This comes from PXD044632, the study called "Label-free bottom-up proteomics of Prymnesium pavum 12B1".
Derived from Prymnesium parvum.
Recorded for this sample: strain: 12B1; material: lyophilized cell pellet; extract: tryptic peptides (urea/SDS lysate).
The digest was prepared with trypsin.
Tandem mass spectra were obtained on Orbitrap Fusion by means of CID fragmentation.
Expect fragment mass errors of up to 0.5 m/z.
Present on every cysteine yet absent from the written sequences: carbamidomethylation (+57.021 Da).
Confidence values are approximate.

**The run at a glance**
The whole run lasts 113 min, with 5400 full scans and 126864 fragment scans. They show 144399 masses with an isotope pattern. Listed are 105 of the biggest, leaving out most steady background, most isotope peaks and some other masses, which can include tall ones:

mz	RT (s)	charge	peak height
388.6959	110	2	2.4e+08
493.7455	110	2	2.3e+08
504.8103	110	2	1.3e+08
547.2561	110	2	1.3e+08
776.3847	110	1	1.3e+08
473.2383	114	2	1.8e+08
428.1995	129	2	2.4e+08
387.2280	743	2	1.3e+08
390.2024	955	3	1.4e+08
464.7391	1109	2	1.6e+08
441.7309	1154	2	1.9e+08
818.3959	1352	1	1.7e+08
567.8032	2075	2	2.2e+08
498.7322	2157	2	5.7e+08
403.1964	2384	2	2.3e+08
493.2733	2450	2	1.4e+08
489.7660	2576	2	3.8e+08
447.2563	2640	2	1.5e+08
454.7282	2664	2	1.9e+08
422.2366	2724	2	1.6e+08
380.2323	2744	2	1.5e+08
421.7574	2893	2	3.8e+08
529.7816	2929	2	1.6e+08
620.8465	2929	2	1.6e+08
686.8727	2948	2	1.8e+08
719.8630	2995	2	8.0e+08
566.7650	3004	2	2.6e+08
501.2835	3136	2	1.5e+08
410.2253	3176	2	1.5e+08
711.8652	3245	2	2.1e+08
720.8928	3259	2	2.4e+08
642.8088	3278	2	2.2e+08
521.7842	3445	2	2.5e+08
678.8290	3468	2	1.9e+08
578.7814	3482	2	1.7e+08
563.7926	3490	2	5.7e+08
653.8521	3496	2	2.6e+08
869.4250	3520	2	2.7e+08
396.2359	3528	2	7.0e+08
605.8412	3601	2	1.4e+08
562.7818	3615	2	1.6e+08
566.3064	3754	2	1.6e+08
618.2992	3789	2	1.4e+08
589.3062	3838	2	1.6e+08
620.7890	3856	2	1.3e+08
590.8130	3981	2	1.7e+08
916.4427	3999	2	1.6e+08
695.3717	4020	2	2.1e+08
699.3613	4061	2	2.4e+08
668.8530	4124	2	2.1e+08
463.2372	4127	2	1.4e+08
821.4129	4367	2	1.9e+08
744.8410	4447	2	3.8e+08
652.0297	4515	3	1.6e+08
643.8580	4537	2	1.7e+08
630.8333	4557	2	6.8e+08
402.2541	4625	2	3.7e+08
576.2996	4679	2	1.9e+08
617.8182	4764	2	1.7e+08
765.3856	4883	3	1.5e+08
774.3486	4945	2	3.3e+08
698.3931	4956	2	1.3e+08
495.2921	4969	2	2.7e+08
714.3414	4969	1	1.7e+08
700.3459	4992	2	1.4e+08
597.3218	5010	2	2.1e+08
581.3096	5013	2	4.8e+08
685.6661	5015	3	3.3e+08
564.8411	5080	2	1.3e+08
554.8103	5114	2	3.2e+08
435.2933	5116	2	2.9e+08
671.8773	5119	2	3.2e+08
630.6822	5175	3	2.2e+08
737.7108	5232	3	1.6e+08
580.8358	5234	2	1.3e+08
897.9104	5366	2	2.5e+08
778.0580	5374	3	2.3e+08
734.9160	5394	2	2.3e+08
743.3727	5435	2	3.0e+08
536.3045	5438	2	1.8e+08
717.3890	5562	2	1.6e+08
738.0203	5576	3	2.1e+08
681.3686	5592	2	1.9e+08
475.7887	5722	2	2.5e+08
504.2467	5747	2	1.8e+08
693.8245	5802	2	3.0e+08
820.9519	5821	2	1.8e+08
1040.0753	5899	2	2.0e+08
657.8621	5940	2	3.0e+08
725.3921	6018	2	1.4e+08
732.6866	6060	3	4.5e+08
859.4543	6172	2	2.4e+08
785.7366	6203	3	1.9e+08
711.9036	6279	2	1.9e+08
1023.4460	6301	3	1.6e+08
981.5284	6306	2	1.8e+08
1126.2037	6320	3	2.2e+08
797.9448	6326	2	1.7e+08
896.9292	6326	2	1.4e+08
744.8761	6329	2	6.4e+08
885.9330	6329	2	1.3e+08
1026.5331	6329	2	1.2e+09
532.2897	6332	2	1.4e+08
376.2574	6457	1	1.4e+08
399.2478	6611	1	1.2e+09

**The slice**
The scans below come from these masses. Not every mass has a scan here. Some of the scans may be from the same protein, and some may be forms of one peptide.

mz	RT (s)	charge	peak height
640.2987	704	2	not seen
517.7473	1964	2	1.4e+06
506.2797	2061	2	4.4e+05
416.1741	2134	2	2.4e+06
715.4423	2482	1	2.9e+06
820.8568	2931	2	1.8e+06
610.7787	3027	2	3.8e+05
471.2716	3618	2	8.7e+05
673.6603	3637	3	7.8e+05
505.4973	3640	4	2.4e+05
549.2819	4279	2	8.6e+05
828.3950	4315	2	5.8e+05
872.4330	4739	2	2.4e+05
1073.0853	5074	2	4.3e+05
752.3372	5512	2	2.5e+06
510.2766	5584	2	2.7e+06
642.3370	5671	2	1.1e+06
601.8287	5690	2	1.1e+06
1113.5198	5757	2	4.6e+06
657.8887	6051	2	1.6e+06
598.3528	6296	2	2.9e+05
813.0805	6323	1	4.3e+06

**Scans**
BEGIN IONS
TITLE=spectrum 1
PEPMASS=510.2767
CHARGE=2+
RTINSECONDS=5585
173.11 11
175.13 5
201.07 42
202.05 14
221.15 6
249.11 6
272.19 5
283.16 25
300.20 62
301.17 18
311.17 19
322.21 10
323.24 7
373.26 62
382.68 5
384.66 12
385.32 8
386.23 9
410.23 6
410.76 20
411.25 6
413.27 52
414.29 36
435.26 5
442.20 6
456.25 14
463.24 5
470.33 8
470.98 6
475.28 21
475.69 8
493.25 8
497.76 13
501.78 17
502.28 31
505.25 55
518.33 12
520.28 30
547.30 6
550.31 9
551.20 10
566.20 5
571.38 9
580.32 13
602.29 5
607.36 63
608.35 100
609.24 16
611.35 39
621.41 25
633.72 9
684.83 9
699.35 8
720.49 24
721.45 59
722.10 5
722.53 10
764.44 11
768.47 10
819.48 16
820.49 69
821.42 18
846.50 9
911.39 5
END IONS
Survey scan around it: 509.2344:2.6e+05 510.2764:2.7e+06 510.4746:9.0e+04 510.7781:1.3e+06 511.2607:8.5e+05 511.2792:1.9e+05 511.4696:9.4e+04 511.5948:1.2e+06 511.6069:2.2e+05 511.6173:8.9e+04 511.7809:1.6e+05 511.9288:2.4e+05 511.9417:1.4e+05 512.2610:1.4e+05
Interpreted peaks: 173.11: a2+ | 175.13: y1+ | 201.07: b2+ | 272.19: a3+ | 300.20: b3+ | 322.21: y2+ | 385.32: a4+ | 410.23: y7++ | 413.27: b4+ | 435.26: y3+ | 442.20: a5+ | 470.33: b5+ | 550.31: y4+ | 607.36: y5+ | 720.49: y6+ | 819.48: y7+
Call: AEVLGDLFR (very high, 99%)
From: Uncharacterized protein (AB1Y20_019889, A0AB34JS46)

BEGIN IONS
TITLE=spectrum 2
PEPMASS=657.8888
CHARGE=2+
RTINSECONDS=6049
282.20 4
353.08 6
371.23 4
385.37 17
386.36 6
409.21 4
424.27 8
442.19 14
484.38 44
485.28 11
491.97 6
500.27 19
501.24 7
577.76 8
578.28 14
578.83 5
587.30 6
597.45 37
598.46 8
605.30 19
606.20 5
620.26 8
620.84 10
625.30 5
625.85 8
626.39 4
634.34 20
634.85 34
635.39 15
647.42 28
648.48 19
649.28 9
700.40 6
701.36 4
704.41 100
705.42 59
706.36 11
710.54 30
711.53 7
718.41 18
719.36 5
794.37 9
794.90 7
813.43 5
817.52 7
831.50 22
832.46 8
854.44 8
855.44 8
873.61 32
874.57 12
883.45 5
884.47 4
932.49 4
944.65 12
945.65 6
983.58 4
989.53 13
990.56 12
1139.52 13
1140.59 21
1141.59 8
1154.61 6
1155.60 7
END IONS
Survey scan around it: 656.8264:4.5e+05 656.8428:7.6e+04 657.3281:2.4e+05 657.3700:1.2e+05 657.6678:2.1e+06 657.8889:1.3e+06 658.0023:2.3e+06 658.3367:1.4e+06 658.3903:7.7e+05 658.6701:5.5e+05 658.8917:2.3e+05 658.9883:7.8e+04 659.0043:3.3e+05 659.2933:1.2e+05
Interpreted peaks: 282.20: b3-H2O+ | 371.23: b4+ | 424.27: b5-H2O+ | 442.19: b5+ | 484.38: y4+ | 485.28: y4+ isotope | 587.30: b6-H2O+ | 597.45: y5+ | 598.46: y5+ isotope | 605.30: b6+ | 606.20: b6+ isotope | 700.40: b7-H2O+ | 710.54: y6+ | 711.53: y6+ isotope | 718.41: b7+ | 719.36: b7+ isotope | 813.43: b8-H2O+ | 831.50: b8+ | 832.46: b8+ isotope | 873.61: y7+ | 874.57: y7+ isotope | 944.65: y8+ | 945.65: y8+ isotope | 1140.59: b11+ | 1141.59: b11+ isotope
Call: EVAAAYIIPLVR (very high, 99%)
From: Uncharacterized protein (AB1Y20_019889, A0AB34JS46)

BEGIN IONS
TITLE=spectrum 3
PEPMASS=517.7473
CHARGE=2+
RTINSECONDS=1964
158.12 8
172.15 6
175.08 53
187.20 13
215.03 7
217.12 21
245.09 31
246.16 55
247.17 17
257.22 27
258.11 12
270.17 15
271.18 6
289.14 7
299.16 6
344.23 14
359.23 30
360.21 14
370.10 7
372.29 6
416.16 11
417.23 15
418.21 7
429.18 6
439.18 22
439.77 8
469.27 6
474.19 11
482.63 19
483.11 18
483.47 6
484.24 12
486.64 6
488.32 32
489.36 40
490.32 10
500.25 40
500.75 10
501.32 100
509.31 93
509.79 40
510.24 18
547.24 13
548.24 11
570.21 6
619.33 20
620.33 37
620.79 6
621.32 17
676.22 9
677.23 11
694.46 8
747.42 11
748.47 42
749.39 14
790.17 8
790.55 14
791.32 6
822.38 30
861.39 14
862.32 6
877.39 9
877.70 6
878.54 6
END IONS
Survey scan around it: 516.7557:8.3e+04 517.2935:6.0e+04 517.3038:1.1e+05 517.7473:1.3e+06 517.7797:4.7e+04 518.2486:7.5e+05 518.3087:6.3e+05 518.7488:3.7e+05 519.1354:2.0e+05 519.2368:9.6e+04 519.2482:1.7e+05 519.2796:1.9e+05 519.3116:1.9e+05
Interpreted peaks: 158.12: y1-NH3+ | 175.08: y1+ | 245.09: y4++ | 246.16: y2+ | 270.17: b3-H2O+ | 359.23: y3+ | 416.16: b4+ | 488.32: y4+ | 547.24: b5+ | 619.33: y5+ | 676.22: b6+ | 747.42: y6+
Call: ASEQMEIAR (very high, 99%)
From: Uncharacterized protein (AB1Y20_019889, A0AB34JS46)

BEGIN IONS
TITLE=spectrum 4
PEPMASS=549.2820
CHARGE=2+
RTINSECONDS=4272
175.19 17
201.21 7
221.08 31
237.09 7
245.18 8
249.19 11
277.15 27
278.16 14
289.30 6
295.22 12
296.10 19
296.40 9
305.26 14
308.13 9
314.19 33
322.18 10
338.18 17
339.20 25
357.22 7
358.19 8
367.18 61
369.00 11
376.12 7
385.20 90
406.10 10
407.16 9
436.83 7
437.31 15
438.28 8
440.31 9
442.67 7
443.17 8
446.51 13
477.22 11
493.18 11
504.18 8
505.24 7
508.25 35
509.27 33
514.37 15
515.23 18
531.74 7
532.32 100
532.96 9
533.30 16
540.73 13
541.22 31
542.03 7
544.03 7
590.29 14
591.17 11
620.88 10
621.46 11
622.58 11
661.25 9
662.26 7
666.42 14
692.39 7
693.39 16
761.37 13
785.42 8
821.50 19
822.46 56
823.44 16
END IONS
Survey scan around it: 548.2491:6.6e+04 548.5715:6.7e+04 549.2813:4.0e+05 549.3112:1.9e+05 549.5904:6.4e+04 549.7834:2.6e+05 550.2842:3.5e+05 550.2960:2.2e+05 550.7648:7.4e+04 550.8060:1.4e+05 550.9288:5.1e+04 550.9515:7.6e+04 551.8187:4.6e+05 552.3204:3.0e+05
Interpreted peaks: 175.19: y1+ | 249.19: a2+ | 277.15: b2+ | 338.18: y2+ | 406.10: b3+ | 437.31: y3+ | 477.22: b4+ | 508.25: y4+ | 541.22: precursor-NH3++ | 590.29: b5+ | 621.46: y5+ | 661.25: b6+ | 692.39: y6+ | 821.50: y7+
Call: FEEALAVYR (high, 90%)
From: Uncharacterized protein (AB1Y20_019889, A0AB34JS46)

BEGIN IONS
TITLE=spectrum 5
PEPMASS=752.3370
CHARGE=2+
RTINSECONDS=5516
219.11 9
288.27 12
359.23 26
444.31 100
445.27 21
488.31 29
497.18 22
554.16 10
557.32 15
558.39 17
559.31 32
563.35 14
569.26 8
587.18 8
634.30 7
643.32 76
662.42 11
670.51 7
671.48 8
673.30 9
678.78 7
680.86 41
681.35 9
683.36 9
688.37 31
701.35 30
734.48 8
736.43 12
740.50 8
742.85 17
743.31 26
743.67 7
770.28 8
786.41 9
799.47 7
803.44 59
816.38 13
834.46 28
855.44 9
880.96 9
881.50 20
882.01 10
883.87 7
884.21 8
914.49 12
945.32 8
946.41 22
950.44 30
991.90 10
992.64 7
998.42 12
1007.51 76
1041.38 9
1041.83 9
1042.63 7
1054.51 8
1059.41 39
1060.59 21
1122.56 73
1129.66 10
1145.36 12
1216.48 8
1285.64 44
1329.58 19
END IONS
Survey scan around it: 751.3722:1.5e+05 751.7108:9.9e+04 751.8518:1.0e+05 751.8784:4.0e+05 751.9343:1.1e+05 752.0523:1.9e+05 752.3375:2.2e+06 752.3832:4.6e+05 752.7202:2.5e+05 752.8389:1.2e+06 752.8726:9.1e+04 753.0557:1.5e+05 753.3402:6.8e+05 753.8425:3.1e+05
Interpreted peaks: 219.11: b2+ | 288.27: y2+ | 359.23: y3+ | 488.31: y4+ | 497.18: b4+ | 554.16: b5+ | 559.31: y5+ | 634.30: y11-H2O++ | 643.32: y11++ | 673.30: a6+ | 678.78: y12++ | 683.36: b6-H2O+ | 688.37: y6+ | 701.35: b6+ | 743.31: precursor-H2O++ | 786.41: y7-NH3+ | 803.44: y7+ | 816.38: b7+ | 945.32: b8+ | 950.44: y8+ | 998.42: b9-H2O+ | 1007.51: y9+ | 1122.56: y10+ | 1145.36: b10+ | 1216.48: b11+ | 1285.64: y11+ | 1329.58: b12+
Call: FAYDGFDEAEALR (very high, 99%)
From: Uncharacterized protein (AB1Y20_001442, A0AB34K8E6)

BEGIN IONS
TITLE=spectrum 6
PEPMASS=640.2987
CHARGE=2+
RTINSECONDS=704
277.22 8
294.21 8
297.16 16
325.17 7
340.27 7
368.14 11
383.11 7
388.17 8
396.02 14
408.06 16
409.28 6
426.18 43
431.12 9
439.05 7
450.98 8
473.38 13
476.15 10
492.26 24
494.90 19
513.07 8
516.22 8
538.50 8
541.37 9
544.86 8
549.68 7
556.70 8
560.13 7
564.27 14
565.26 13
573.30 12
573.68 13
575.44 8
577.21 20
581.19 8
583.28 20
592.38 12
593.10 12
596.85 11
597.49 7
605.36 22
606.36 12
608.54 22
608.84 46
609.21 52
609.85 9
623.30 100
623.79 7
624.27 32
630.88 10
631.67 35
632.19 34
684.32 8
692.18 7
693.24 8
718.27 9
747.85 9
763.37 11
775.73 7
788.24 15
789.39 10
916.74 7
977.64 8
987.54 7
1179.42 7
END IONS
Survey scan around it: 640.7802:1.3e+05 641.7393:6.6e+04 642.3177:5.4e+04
Interpreted peaks: nothing assigned
Call: unknown

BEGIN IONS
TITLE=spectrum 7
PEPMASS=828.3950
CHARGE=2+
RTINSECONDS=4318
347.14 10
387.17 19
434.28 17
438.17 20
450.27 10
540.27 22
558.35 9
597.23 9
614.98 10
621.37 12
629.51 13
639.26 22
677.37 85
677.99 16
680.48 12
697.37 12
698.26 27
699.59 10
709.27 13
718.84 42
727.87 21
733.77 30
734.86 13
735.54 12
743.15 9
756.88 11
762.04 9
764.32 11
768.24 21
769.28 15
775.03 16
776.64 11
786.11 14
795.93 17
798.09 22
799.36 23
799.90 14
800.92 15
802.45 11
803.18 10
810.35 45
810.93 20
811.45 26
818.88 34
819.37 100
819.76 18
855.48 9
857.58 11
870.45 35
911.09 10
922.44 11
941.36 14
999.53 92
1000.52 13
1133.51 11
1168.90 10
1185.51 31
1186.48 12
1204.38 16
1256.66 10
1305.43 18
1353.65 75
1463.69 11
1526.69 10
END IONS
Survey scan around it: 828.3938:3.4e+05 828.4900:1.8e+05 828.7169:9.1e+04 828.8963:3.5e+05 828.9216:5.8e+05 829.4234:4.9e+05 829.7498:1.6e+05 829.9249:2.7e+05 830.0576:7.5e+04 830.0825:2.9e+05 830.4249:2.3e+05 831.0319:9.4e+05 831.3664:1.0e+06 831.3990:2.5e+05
Interpreted peaks: 434.28: y3+ | 540.27: b6-H2O+ | 558.35: b6+ | 597.23: y4+ | 639.26: b7-H2O+ | 677.37: y12++ | 698.26: y5+ | 718.84: y13-H2O++ | 727.87: y13++ | 768.24: b8-H2O+ | 799.36: y6+ | 819.37: precursor-H2O++ | 857.58: b9+ | 870.45: y7+ | 941.36: b10-NH3+ | 999.53: y8+ | 1000.52: y8+ isotope | 1185.51: y10+ | 1186.48: y10+ isotope | 1256.66: y11+ | 1353.65: y12+
Call: SNTPASVEATTYTWK (very high, 99%)
From: Uncharacterized protein (AB1Y20_003581, A0AB34J581)

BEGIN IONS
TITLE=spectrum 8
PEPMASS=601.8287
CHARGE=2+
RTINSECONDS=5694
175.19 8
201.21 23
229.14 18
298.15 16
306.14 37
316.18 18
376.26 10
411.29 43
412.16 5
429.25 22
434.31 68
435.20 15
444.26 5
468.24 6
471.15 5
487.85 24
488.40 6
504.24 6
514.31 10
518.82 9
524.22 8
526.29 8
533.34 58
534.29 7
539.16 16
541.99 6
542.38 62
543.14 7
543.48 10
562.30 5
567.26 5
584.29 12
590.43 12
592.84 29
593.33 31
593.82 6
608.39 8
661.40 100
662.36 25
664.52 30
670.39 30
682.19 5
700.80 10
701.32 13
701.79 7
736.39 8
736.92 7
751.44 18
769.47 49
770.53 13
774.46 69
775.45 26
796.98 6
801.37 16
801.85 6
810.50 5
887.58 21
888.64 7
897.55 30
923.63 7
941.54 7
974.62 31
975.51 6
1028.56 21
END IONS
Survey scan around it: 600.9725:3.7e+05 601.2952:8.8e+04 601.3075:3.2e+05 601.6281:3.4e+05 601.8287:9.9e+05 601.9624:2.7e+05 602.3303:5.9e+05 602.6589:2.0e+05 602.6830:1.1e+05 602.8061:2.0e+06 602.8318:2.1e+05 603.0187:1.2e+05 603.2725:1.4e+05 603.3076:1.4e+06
Interpreted peaks: 175.19: y1+ | 201.21: a2+ | 229.14: b2+ | 298.15: b3-H2O+ | 306.14: y2+ | 316.18: b3+ | 411.29: b4-H2O+ | 412.16: b4-H2O+ isotope | 429.25: b4+ | 434.31: y3+ | 435.20: y3+ isotope | 444.26: y7++ | 487.85: y8++ | 514.31: a5+ | 533.34: y4+ | 534.29: y4+ isotope | 542.38: b5+ | 592.84: precursor-H2O++ | 661.40: y5+ | 662.36: y5+ isotope | 670.39: b6+ | 751.44: b7-H2O+ | 769.47: b7+ | 770.53: b7+ isotope | 774.46: y6+ | 775.45: y6+ isotope | 887.58: y7+ | 888.64: y7+ isotope | 897.55: b8+ | 974.62: y8+ | 975.51: y8+ isotope | 1028.56: b9+
Call: DLSLLQVQMR (very high, 99%)
From: Uncharacterized protein (AB1Y20_019889, A0AB34JS46)

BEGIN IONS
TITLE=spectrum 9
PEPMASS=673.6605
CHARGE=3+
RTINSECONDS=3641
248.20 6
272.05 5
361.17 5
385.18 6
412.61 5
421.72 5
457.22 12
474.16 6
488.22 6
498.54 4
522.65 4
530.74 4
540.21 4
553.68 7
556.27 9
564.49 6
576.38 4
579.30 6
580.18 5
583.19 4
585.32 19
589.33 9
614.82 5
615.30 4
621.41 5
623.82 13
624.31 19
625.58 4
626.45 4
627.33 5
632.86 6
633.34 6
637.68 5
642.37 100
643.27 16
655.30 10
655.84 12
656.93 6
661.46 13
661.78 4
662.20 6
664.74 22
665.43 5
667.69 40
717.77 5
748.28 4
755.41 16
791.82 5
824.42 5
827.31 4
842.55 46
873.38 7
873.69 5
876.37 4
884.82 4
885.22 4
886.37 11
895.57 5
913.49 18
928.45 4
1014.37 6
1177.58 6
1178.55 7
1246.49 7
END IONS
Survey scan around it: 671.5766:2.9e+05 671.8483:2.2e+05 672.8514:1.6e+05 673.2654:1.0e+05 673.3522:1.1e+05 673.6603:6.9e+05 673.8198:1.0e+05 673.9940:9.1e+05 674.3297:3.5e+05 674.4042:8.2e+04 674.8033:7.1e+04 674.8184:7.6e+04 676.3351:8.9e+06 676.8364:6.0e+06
Interpreted peaks: 248.20: y2+ | 385.18: y3+ | 421.72: y8++ | 457.22: y9++ | 553.68: b11++ | 585.32: y5+ | 589.33: b12++ | 623.82: b13-H2O++ | 632.86: b13++ | 642.37: y6+ | 661.46: b6+ | 667.69: precursor-H2O+++ | 717.77: b15++ | 755.41: y7+ | 791.82: y16++ | 824.42: y8-H2O+ | 842.55: y8+ | 886.37: b18++ | 895.57: y9-H2O+ | 913.49: y9+ | 1177.58: b12+
Call: YSDASHASSSLASLGSLHTK (very high, 99%)
From: Uncharacterized protein (AB1Y20_001442, A0AB34K8E6)

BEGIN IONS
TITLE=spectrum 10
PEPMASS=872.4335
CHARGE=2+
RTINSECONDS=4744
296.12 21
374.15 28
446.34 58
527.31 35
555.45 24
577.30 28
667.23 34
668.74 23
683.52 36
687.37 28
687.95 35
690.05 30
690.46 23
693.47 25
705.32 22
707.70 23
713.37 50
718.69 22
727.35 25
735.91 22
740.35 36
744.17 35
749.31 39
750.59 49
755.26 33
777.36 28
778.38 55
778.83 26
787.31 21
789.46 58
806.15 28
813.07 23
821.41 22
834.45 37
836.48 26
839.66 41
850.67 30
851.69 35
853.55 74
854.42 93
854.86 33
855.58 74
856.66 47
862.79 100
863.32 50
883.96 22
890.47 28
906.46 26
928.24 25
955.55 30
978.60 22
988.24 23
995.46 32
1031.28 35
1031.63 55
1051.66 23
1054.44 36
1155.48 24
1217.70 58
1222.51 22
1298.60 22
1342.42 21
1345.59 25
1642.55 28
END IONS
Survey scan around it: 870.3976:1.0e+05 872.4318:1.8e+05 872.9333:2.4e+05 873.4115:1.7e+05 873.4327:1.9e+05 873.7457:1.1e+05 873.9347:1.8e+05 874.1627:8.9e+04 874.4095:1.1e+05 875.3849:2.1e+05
Interpreted peaks: 446.34: y4+ | 527.31: b6+ | 577.30: y5+ | 690.46: y6+ | 713.37: b8+ | 787.31: y16++ | 789.46: y7+ | 863.32: precursor-H2O++ | 955.55: b11+ | 1031.63: y10+ | 1054.44: b12+ | 1217.70: y12+ | 1298.60: b14+ | 1345.59: y14+
Call: AVVEGAGEGNAVLMGVDR (very high, 99%)
From: Calmodulin (AB1Y20_005064, A0AB34J573)

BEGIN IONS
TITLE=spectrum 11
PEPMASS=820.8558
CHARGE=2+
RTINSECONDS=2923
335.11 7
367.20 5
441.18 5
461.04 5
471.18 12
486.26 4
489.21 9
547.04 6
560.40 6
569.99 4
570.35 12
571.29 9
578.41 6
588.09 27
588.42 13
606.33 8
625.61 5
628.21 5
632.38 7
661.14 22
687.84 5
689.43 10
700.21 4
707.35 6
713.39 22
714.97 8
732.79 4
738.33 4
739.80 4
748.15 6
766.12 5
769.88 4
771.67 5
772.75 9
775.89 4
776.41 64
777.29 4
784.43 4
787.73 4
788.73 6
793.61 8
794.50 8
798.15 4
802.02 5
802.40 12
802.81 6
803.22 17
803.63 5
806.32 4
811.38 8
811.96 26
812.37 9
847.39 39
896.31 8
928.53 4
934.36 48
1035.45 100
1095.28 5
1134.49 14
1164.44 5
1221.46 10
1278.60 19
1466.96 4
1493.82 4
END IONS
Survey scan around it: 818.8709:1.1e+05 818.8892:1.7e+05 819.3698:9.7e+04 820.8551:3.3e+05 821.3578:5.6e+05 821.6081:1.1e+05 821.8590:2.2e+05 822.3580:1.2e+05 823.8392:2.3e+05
Interpreted peaks: 335.11: a4+ | 489.21: b6-H2O+ | 578.41: a7+ | 588.42: b7-H2O+ | 606.33: b7+ | 661.14: y5+ | 689.43: b8-H2O+ | 707.35: b8+ | 713.39: y13++ | 776.41: y6+ | 777.29: y6+ isotope | 794.50: b9+ | 811.96: precursor-H2O++ | 847.39: y7+ | 934.36: y8+ | 1035.45: y9+ | 1134.49: y10+ | 1221.46: y11+ | 1278.60: y12+
Call: GSAFGSVTSADDNQER (very high, 99%)
From: Uncharacterized protein (AB1Y20_001442, A0AB34K8E6)

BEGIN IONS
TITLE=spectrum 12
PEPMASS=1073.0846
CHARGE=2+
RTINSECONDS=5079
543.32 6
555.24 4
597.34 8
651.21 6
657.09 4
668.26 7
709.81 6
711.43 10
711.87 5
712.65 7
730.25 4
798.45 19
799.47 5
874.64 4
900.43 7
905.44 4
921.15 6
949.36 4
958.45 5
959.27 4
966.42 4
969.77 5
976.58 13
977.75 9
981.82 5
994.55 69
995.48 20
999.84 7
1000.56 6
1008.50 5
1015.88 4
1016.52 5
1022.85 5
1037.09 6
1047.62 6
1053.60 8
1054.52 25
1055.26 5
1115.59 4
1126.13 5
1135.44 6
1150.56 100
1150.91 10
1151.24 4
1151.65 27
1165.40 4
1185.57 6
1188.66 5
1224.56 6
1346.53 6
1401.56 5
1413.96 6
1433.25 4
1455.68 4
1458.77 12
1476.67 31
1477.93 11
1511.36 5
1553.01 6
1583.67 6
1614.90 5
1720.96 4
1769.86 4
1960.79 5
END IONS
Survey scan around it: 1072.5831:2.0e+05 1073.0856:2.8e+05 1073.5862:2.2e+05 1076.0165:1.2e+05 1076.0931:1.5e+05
Interpreted peaks: 543.32: y5+ | 668.26: b7+ | 711.43: y7+ | 798.45: y8+ | 799.47: y8+ isotope | 976.58: b10-H2O+ | 977.75: b10-H2O+ isotope | 994.55: b10+ | 995.48: b10+ isotope | 1053.60: y11+ | 1150.56: y12+ | 1188.66: b12+ | 1458.77: y15-H2O+ | 1476.67: y15+ | 1769.86: b19+
Call: LVLVGDAPTQPPSASPAPASLR as its M+1 isotope (very high, 99%)
From: Amine oxidase (AB1Y20_000776, A0AB34K6E0)

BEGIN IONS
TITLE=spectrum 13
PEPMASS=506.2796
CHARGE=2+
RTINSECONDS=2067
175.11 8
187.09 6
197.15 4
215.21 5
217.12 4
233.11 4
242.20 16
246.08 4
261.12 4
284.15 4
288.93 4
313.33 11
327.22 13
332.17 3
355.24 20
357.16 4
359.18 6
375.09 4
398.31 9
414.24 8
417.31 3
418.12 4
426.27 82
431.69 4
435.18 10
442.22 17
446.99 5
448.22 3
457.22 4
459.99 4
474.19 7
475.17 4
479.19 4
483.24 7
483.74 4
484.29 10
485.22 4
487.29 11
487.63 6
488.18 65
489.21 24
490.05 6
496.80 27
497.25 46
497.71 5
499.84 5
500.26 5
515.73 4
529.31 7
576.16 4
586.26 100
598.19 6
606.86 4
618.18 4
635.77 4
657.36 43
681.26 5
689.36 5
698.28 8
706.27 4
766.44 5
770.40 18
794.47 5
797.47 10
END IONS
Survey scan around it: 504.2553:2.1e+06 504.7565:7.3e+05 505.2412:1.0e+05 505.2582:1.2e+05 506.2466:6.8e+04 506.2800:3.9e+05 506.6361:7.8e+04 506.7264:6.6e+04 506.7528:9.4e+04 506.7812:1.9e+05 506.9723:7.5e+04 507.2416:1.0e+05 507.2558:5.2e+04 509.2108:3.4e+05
Interpreted peaks: 175.11: y1+ | 242.20: b3+ | 246.08: y2+ | 327.22: a4+ | 355.24: b4+ | 398.31: a5+ | 414.24: y4+ | 426.27: b5+ | 435.18: y9++ | 483.24: b6+ | 497.25: precursor-H2O++ | 529.31: y5+ | 586.26: y6+ | 657.36: y7+ | 766.44: b9+ | 770.40: y8+
Call: AAVIAGDPAAR (very high, 99%)
From: Amine oxidase (AB1Y20_000776, A0AB34K6E0)

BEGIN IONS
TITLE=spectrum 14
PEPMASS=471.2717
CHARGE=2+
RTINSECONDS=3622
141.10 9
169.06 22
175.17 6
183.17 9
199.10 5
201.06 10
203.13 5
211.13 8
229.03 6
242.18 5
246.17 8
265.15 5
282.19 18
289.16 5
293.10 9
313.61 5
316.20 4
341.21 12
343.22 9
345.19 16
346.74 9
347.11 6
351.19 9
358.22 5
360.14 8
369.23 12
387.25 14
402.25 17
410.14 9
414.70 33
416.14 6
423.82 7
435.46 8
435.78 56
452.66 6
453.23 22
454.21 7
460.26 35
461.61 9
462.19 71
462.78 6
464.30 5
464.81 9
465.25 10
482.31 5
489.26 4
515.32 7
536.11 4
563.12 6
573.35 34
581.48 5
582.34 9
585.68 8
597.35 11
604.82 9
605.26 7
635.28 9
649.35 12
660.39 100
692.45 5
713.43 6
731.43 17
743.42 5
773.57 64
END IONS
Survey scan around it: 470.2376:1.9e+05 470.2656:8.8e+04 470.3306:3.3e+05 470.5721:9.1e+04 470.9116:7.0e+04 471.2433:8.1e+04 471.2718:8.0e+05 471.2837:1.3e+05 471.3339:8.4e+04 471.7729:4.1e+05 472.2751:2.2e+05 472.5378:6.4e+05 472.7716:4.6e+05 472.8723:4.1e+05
Interpreted peaks: 141.10: a2+ | 169.06: b2+ | 175.17: y1+ | 246.17: y2+ | 282.19: b3+ | 341.21: a4+ | 345.19: y3+ | 351.19: b4-H2O+ | 369.23: b4+ | 387.25: y7++ | 435.78: y8++ | 460.26: y4+ | 462.19: precursor-H2O++ | 464.30: b5-H2O+ | 482.31: b5+ | 573.35: y5+ | 597.35: b6+ | 660.39: y6+ | 773.57: y7+
Call: APISLDVAR (very high, 99%)
From: Uncharacterized protein (AB1Y20_001442, A0AB34K8E6)

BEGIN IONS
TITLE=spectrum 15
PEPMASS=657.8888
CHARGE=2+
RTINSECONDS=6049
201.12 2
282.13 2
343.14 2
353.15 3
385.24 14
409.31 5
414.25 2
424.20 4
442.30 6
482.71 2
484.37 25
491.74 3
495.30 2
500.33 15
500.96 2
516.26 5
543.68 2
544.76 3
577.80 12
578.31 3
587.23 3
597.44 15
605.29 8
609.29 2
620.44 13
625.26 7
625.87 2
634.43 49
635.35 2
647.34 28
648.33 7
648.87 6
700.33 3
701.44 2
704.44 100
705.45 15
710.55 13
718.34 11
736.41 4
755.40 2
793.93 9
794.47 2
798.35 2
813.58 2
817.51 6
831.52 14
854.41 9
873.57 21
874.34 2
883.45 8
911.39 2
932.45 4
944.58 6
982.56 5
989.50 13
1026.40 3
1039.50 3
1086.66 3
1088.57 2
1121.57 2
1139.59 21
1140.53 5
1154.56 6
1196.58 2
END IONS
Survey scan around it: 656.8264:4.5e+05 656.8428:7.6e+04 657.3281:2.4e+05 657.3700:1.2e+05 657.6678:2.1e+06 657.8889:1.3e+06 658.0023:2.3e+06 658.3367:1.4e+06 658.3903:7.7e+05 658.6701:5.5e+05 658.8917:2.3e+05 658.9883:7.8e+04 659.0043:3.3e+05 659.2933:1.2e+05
The same precursor as scan 2 and at about the same time. Recurring here: that scan's b6+, b7+, b8+, y4+, y5+, y6+, y7+ and y8+.
Interpreted peaks: 201.12: a2+ | 282.13: b3-H2O+ | 353.15: b4-H2O+ | 414.25: a5+ | 424.20: b5-H2O+ | 442.30: b5+ | 484.37: y4+ | 587.23: b6-H2O+ | 597.44: y5+ | 605.29: b6+ | 648.87: precursor-H2O++ | 700.33: b7-H2O+ | 710.55: y6+ | 718.34: b7+ | 813.58: b8-H2O+ | 831.52: b8+ | 873.57: y7+ | 944.58: y8+ | 1086.66: y10+
Call: EVAAAYIIPLVR (very high, 99%)
From: Uncharacterized protein (AB1Y20_019889, A0AB34JS46)

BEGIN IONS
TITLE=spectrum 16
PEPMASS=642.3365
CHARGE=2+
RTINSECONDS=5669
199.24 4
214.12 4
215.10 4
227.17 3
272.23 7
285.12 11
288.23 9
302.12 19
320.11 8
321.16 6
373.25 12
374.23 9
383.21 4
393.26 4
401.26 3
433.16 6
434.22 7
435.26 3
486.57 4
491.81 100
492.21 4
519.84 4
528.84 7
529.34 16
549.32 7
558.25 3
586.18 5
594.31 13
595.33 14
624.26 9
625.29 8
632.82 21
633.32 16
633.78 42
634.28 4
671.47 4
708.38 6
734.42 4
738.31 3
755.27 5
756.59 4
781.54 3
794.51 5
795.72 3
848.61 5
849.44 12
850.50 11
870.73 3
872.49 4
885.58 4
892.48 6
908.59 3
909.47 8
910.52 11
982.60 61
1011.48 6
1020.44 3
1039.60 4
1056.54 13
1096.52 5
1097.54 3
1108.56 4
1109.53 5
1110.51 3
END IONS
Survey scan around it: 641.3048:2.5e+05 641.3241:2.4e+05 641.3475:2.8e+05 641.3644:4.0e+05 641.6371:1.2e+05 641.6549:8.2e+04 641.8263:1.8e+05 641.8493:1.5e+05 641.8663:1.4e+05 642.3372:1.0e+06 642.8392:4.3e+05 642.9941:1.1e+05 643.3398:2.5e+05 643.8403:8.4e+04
Interpreted peaks: 285.12: b2-NH3+ | 288.23: y2+ | 302.12: b2+ | 383.21: y3-H2O+ | 401.26: y3+ | 491.81: y8++ | 529.34: y4+ | 549.32: y9++ | 624.26: b5-H2O+ | 633.78: precursor-H2O++ | 738.31: b6-NH3+ | 755.27: b6+ | 756.59: y6+ | 885.58: y7+ | 982.60: y8+ | 1109.53: b9+ | 1110.51: b9+ isotope
Call: WDPENIQILR (very high, 99%)
From: Uncharacterized protein (AB1Y20_019889, A0AB34JS46)

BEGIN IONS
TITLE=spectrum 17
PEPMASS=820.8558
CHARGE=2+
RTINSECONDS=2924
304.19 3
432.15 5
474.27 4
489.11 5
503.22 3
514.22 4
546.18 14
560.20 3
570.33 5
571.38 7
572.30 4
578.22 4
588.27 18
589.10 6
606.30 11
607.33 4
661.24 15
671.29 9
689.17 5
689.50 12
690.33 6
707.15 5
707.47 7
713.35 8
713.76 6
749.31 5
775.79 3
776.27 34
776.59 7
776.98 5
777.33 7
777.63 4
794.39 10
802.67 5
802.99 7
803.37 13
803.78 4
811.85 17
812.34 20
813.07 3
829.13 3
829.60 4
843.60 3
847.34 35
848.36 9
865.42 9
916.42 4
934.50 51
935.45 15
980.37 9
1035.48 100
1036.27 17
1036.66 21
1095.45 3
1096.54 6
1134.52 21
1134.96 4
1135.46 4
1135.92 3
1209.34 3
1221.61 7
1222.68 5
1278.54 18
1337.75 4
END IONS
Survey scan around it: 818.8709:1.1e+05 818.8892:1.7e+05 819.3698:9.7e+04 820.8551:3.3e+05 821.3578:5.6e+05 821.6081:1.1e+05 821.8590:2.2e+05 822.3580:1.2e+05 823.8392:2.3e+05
The same precursor as scan 11 and at about the same time. The peaks in common include that scan's y6+, y7+, y8+, y9+, y10+, y11+, y12+ and y13++.
Interpreted peaks: 304.19: y2+ | 432.15: y3+ | 489.11: b6-H2O+ | 546.18: y4+ | 578.22: a7+ | 588.27: b7-H2O+ | 589.10: b7-H2O+ isotope | 606.30: b7+ | 607.33: b7+ isotope | 661.24: y5+ | 707.47: b8+ | 713.35: y13++ | 776.27: y6+ | 794.39: b9+ | 811.85: precursor-H2O++ | 847.34: y7+ | 848.36: y7+ isotope | 865.42: b10+ | 916.42: y8-H2O+ | 934.50: y8+ | 935.45: y8+ isotope | 980.37: b11+ | 1035.48: y9+ | 1095.45: b12+ | 1134.52: y10+ | 1221.61: y11+ | 1222.68: y11+ isotope | 1278.54: y12+
Call: GSAFGSVTSADDNQER (very high, 99%)
From: Uncharacterized protein (AB1Y20_001442, A0AB34K8E6)

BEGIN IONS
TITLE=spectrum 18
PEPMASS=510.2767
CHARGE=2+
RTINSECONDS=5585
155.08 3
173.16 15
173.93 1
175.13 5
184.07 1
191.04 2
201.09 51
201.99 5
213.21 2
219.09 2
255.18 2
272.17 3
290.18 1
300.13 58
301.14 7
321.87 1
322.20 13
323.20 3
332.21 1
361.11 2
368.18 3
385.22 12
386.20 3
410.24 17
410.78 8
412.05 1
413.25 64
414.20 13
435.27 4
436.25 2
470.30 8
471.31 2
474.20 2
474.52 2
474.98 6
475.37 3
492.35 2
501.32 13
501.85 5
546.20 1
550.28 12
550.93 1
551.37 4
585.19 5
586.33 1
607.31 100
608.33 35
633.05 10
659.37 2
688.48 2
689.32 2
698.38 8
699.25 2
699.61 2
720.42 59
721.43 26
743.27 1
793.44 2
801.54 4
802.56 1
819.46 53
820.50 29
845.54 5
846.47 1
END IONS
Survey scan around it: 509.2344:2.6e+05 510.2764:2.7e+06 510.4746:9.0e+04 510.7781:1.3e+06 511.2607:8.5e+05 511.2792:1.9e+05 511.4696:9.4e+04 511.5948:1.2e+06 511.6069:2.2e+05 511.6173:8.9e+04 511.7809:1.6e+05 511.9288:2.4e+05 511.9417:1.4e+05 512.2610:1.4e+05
The same precursor as scan 1 and at about the same time. Recurring here: scan 1's y1+, y2+, y3+, y4+, y5+, y6+, y7+ and y7++.
Interpreted peaks: 173.16: a2+ | 175.13: y1+ | 201.09: b2+ | 272.17: a3+ | 300.13: b3+ | 322.20: y2+ | 385.22: a4+ | 410.24: y7++ | 413.25: b4+ | 414.20: b4+ isotope | 435.27: y3+ | 436.25: y3+ isotope | 470.30: b5+ | 471.31: b5+ isotope | 474.98: y8++ | 501.32: precursor-H2O++ | 550.28: y4+ | 585.19: b6+ | 586.33: b6+ isotope | 607.31: y5+ | 608.33: y5+ isotope | 698.38: b7+ | 699.25: b7+ isotope | 720.42: y6+ | 721.43: y6+ isotope | 801.54: y7-H2O+ | 802.56: y7-H2O+ isotope | 819.46: y7+ | 820.50: y7+ isotope | 845.54: b8+ | 846.47: b8+ isotope
Call: AEVLGDLFR (very high, 99%)
From: Uncharacterized protein (AB1Y20_019889, A0AB34JS46)

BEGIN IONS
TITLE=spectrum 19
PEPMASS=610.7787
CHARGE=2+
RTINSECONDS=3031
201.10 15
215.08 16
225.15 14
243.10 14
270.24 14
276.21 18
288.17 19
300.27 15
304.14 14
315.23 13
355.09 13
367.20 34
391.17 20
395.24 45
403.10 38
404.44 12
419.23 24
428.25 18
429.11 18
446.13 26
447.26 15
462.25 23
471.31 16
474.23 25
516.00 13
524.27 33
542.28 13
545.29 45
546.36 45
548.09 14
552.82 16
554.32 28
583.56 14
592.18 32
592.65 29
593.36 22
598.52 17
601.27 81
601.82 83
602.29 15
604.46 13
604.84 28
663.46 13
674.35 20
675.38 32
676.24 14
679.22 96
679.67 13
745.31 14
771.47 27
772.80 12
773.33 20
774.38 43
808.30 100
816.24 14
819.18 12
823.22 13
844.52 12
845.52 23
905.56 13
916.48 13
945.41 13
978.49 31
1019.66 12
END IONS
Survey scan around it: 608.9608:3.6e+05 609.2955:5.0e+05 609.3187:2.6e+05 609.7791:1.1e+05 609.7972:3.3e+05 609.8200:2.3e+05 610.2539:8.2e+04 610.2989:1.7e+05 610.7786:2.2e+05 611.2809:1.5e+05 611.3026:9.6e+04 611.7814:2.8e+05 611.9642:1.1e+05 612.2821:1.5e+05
Interpreted peaks: 201.10: a2+ | 404.44: y3+ | 419.23: a4+ | 429.11: b4-H2O+ | 554.32: y10++ | 601.82: precursor-H2O++ | 675.38: y6+ | 676.24: y6+ isotope | 774.38: y7+ | 845.52: y8+
Call: LDM[+15.9949]AVDGVDNR (very low, 35%)
From: Amine oxidase (AB1Y20_000776, A0AB34K6E0), if the peptide is right

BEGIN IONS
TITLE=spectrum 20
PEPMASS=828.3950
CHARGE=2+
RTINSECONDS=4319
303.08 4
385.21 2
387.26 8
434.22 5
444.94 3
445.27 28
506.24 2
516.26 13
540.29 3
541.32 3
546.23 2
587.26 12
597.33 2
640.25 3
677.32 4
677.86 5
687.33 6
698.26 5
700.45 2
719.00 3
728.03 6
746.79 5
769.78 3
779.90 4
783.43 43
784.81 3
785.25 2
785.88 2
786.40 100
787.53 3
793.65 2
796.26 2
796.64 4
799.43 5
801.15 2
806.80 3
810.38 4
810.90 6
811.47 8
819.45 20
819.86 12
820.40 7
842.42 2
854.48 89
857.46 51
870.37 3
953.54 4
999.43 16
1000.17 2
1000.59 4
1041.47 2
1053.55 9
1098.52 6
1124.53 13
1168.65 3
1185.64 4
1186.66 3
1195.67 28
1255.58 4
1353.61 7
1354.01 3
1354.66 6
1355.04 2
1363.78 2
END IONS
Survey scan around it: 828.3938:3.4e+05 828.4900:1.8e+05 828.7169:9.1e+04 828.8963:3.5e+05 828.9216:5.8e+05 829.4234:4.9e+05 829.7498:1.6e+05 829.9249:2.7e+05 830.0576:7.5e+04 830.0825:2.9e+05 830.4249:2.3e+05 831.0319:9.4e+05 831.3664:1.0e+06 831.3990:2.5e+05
Same precursor as scan 7 and at about the same time. The peaks in common include scan 7's y5+, y6+, y7+, y8+, y10+, y12+, y12++ and y13++.
Interpreted peaks: 303.08: b3+ | 434.22: y3+ | 540.29: b6-H2O+ | 597.33: y4+ | 640.25: b7-NH3+ | 677.32: y12++ | 698.26: y5+ | 728.03: y13++ | 786.40: b8+ | 787.53: b8+ isotope | 799.43: y6+ | 819.45: precursor-H2O++ | 857.46: b9+ | 870.37: y7+ | 999.43: y8+ | 1041.47: b11-H2O+ | 1098.52: y9+ | 1185.64: y10+ | 1186.66: y10+ isotope | 1353.61: y12+
Call: SNTPASVEATTYTWK (very high, 99%)
From: Uncharacterized protein (AB1Y20_003581, A0AB34J581)

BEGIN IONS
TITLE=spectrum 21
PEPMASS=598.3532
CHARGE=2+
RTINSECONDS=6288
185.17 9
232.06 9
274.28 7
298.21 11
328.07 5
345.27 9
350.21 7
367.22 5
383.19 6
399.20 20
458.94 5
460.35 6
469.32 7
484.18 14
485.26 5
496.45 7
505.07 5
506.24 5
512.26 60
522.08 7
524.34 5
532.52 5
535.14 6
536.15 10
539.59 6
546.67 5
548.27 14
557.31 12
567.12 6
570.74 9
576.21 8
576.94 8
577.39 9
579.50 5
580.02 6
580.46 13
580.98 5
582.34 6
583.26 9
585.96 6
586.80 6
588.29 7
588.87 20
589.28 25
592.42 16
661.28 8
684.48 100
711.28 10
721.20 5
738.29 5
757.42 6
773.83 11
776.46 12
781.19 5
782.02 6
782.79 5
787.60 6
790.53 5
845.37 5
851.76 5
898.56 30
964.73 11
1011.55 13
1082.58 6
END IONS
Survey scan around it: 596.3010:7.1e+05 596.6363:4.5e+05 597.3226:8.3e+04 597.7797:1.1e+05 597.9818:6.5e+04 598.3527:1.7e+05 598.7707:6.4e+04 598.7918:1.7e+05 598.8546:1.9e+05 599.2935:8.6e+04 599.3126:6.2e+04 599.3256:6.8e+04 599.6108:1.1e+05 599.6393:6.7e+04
Interpreted peaks: 185.17: b2+ | 232.06: y2+ | 298.21: b3+ | 345.27: y3+ | 512.26: b5+ | 589.28: precursor-H2O++ | 684.48: y6+ | 738.29: b7+ | 898.56: y8+ | 964.73: b9+ | 1011.55: y9+ | 1082.58: y10+
Call: IALDVPELLGR (very high, 99%)
From: Uncharacterized protein (AB1Y20_014933, A0AB34JYM8)

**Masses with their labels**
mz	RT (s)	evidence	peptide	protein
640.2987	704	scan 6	unassigned	-
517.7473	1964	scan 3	ASEQMEIAR	Uncharacterized protein (A0AB34JS46)
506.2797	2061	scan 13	AAVIAGDPAAR	Amine oxidase (A0AB34K6E0)
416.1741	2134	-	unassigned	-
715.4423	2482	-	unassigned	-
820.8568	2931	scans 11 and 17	GSAFGSVTSADDNQER	Uncharacterized protein (A0AB34K8E6)
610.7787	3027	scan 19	LDM[+15.9949]AVDGVDNR (only a guess)	Amine oxidase (A0AB34K6E0), if the peptide is right
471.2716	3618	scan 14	APISLDVAR	Uncharacterized protein (A0AB34K8E6)
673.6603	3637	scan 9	YSDASHASSSLASLGSLHTK	Uncharacterized protein (A0AB34K8E6)
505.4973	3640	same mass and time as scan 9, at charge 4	YSDASHASSSLASLGSLHTK	Uncharacterized protein (A0AB34K8E6)
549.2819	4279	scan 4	FEEALAVYR	Uncharacterized protein (A0AB34JS46)
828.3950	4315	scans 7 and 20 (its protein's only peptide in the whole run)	SNTPASVEATTYTWK	Uncharacterized protein (A0AB34J581) (rests on one peptide)
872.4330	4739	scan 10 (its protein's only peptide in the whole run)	AVVEGAGEGNAVLMGVDR	Calmodulin (A0AB34J573) (rests on one peptide)
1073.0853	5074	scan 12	LVLVGDAPTQPPSASPAPASLR as its M+1 isotope	Amine oxidase (A0AB34K6E0)
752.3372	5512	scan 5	FAYDGFDEAEALR	Uncharacterized protein (A0AB34K8E6)
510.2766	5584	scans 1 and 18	AEVLGDLFR	Uncharacterized protein (A0AB34JS46)
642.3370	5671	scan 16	WDPENIQILR	Uncharacterized protein (A0AB34JS46)
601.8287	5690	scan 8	DLSLLQVQMR	Uncharacterized protein (A0AB34JS46)
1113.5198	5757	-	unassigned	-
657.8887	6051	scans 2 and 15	EVAAAYIIPLVR	Uncharacterized protein (A0AB34JS46)
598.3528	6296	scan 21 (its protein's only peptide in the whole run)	IALDVPELLGR	Uncharacterized protein (A0AB34JYM8) (rests on one peptide)
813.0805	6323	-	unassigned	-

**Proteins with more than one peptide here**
- Scans 1, 2, 3, 4, 8, 15, 16 and 18: 6 peptides of Uncharacterized protein (AB1Y20_019889, A0AB34JS46). These scans cover residues 114-133, 244-252, 329-340, 360-368 and 446-454 of its 856 residues.
- Scans 5, 9, 11, 14 and 17: 4 peptides of Uncharacterized protein (AB1Y20_001442, A0AB34K8E6). These scans cover residues 95-107, 148-156, 738-757 and 858-873 of its 971 residues.
- Scans 12 and 13: 2 peptides of Amine oxidase (AB1Y20_000776, A0AB34K6E0). These scans cover residues 68-100 of its 667 residues. Scan 19 may belong here too.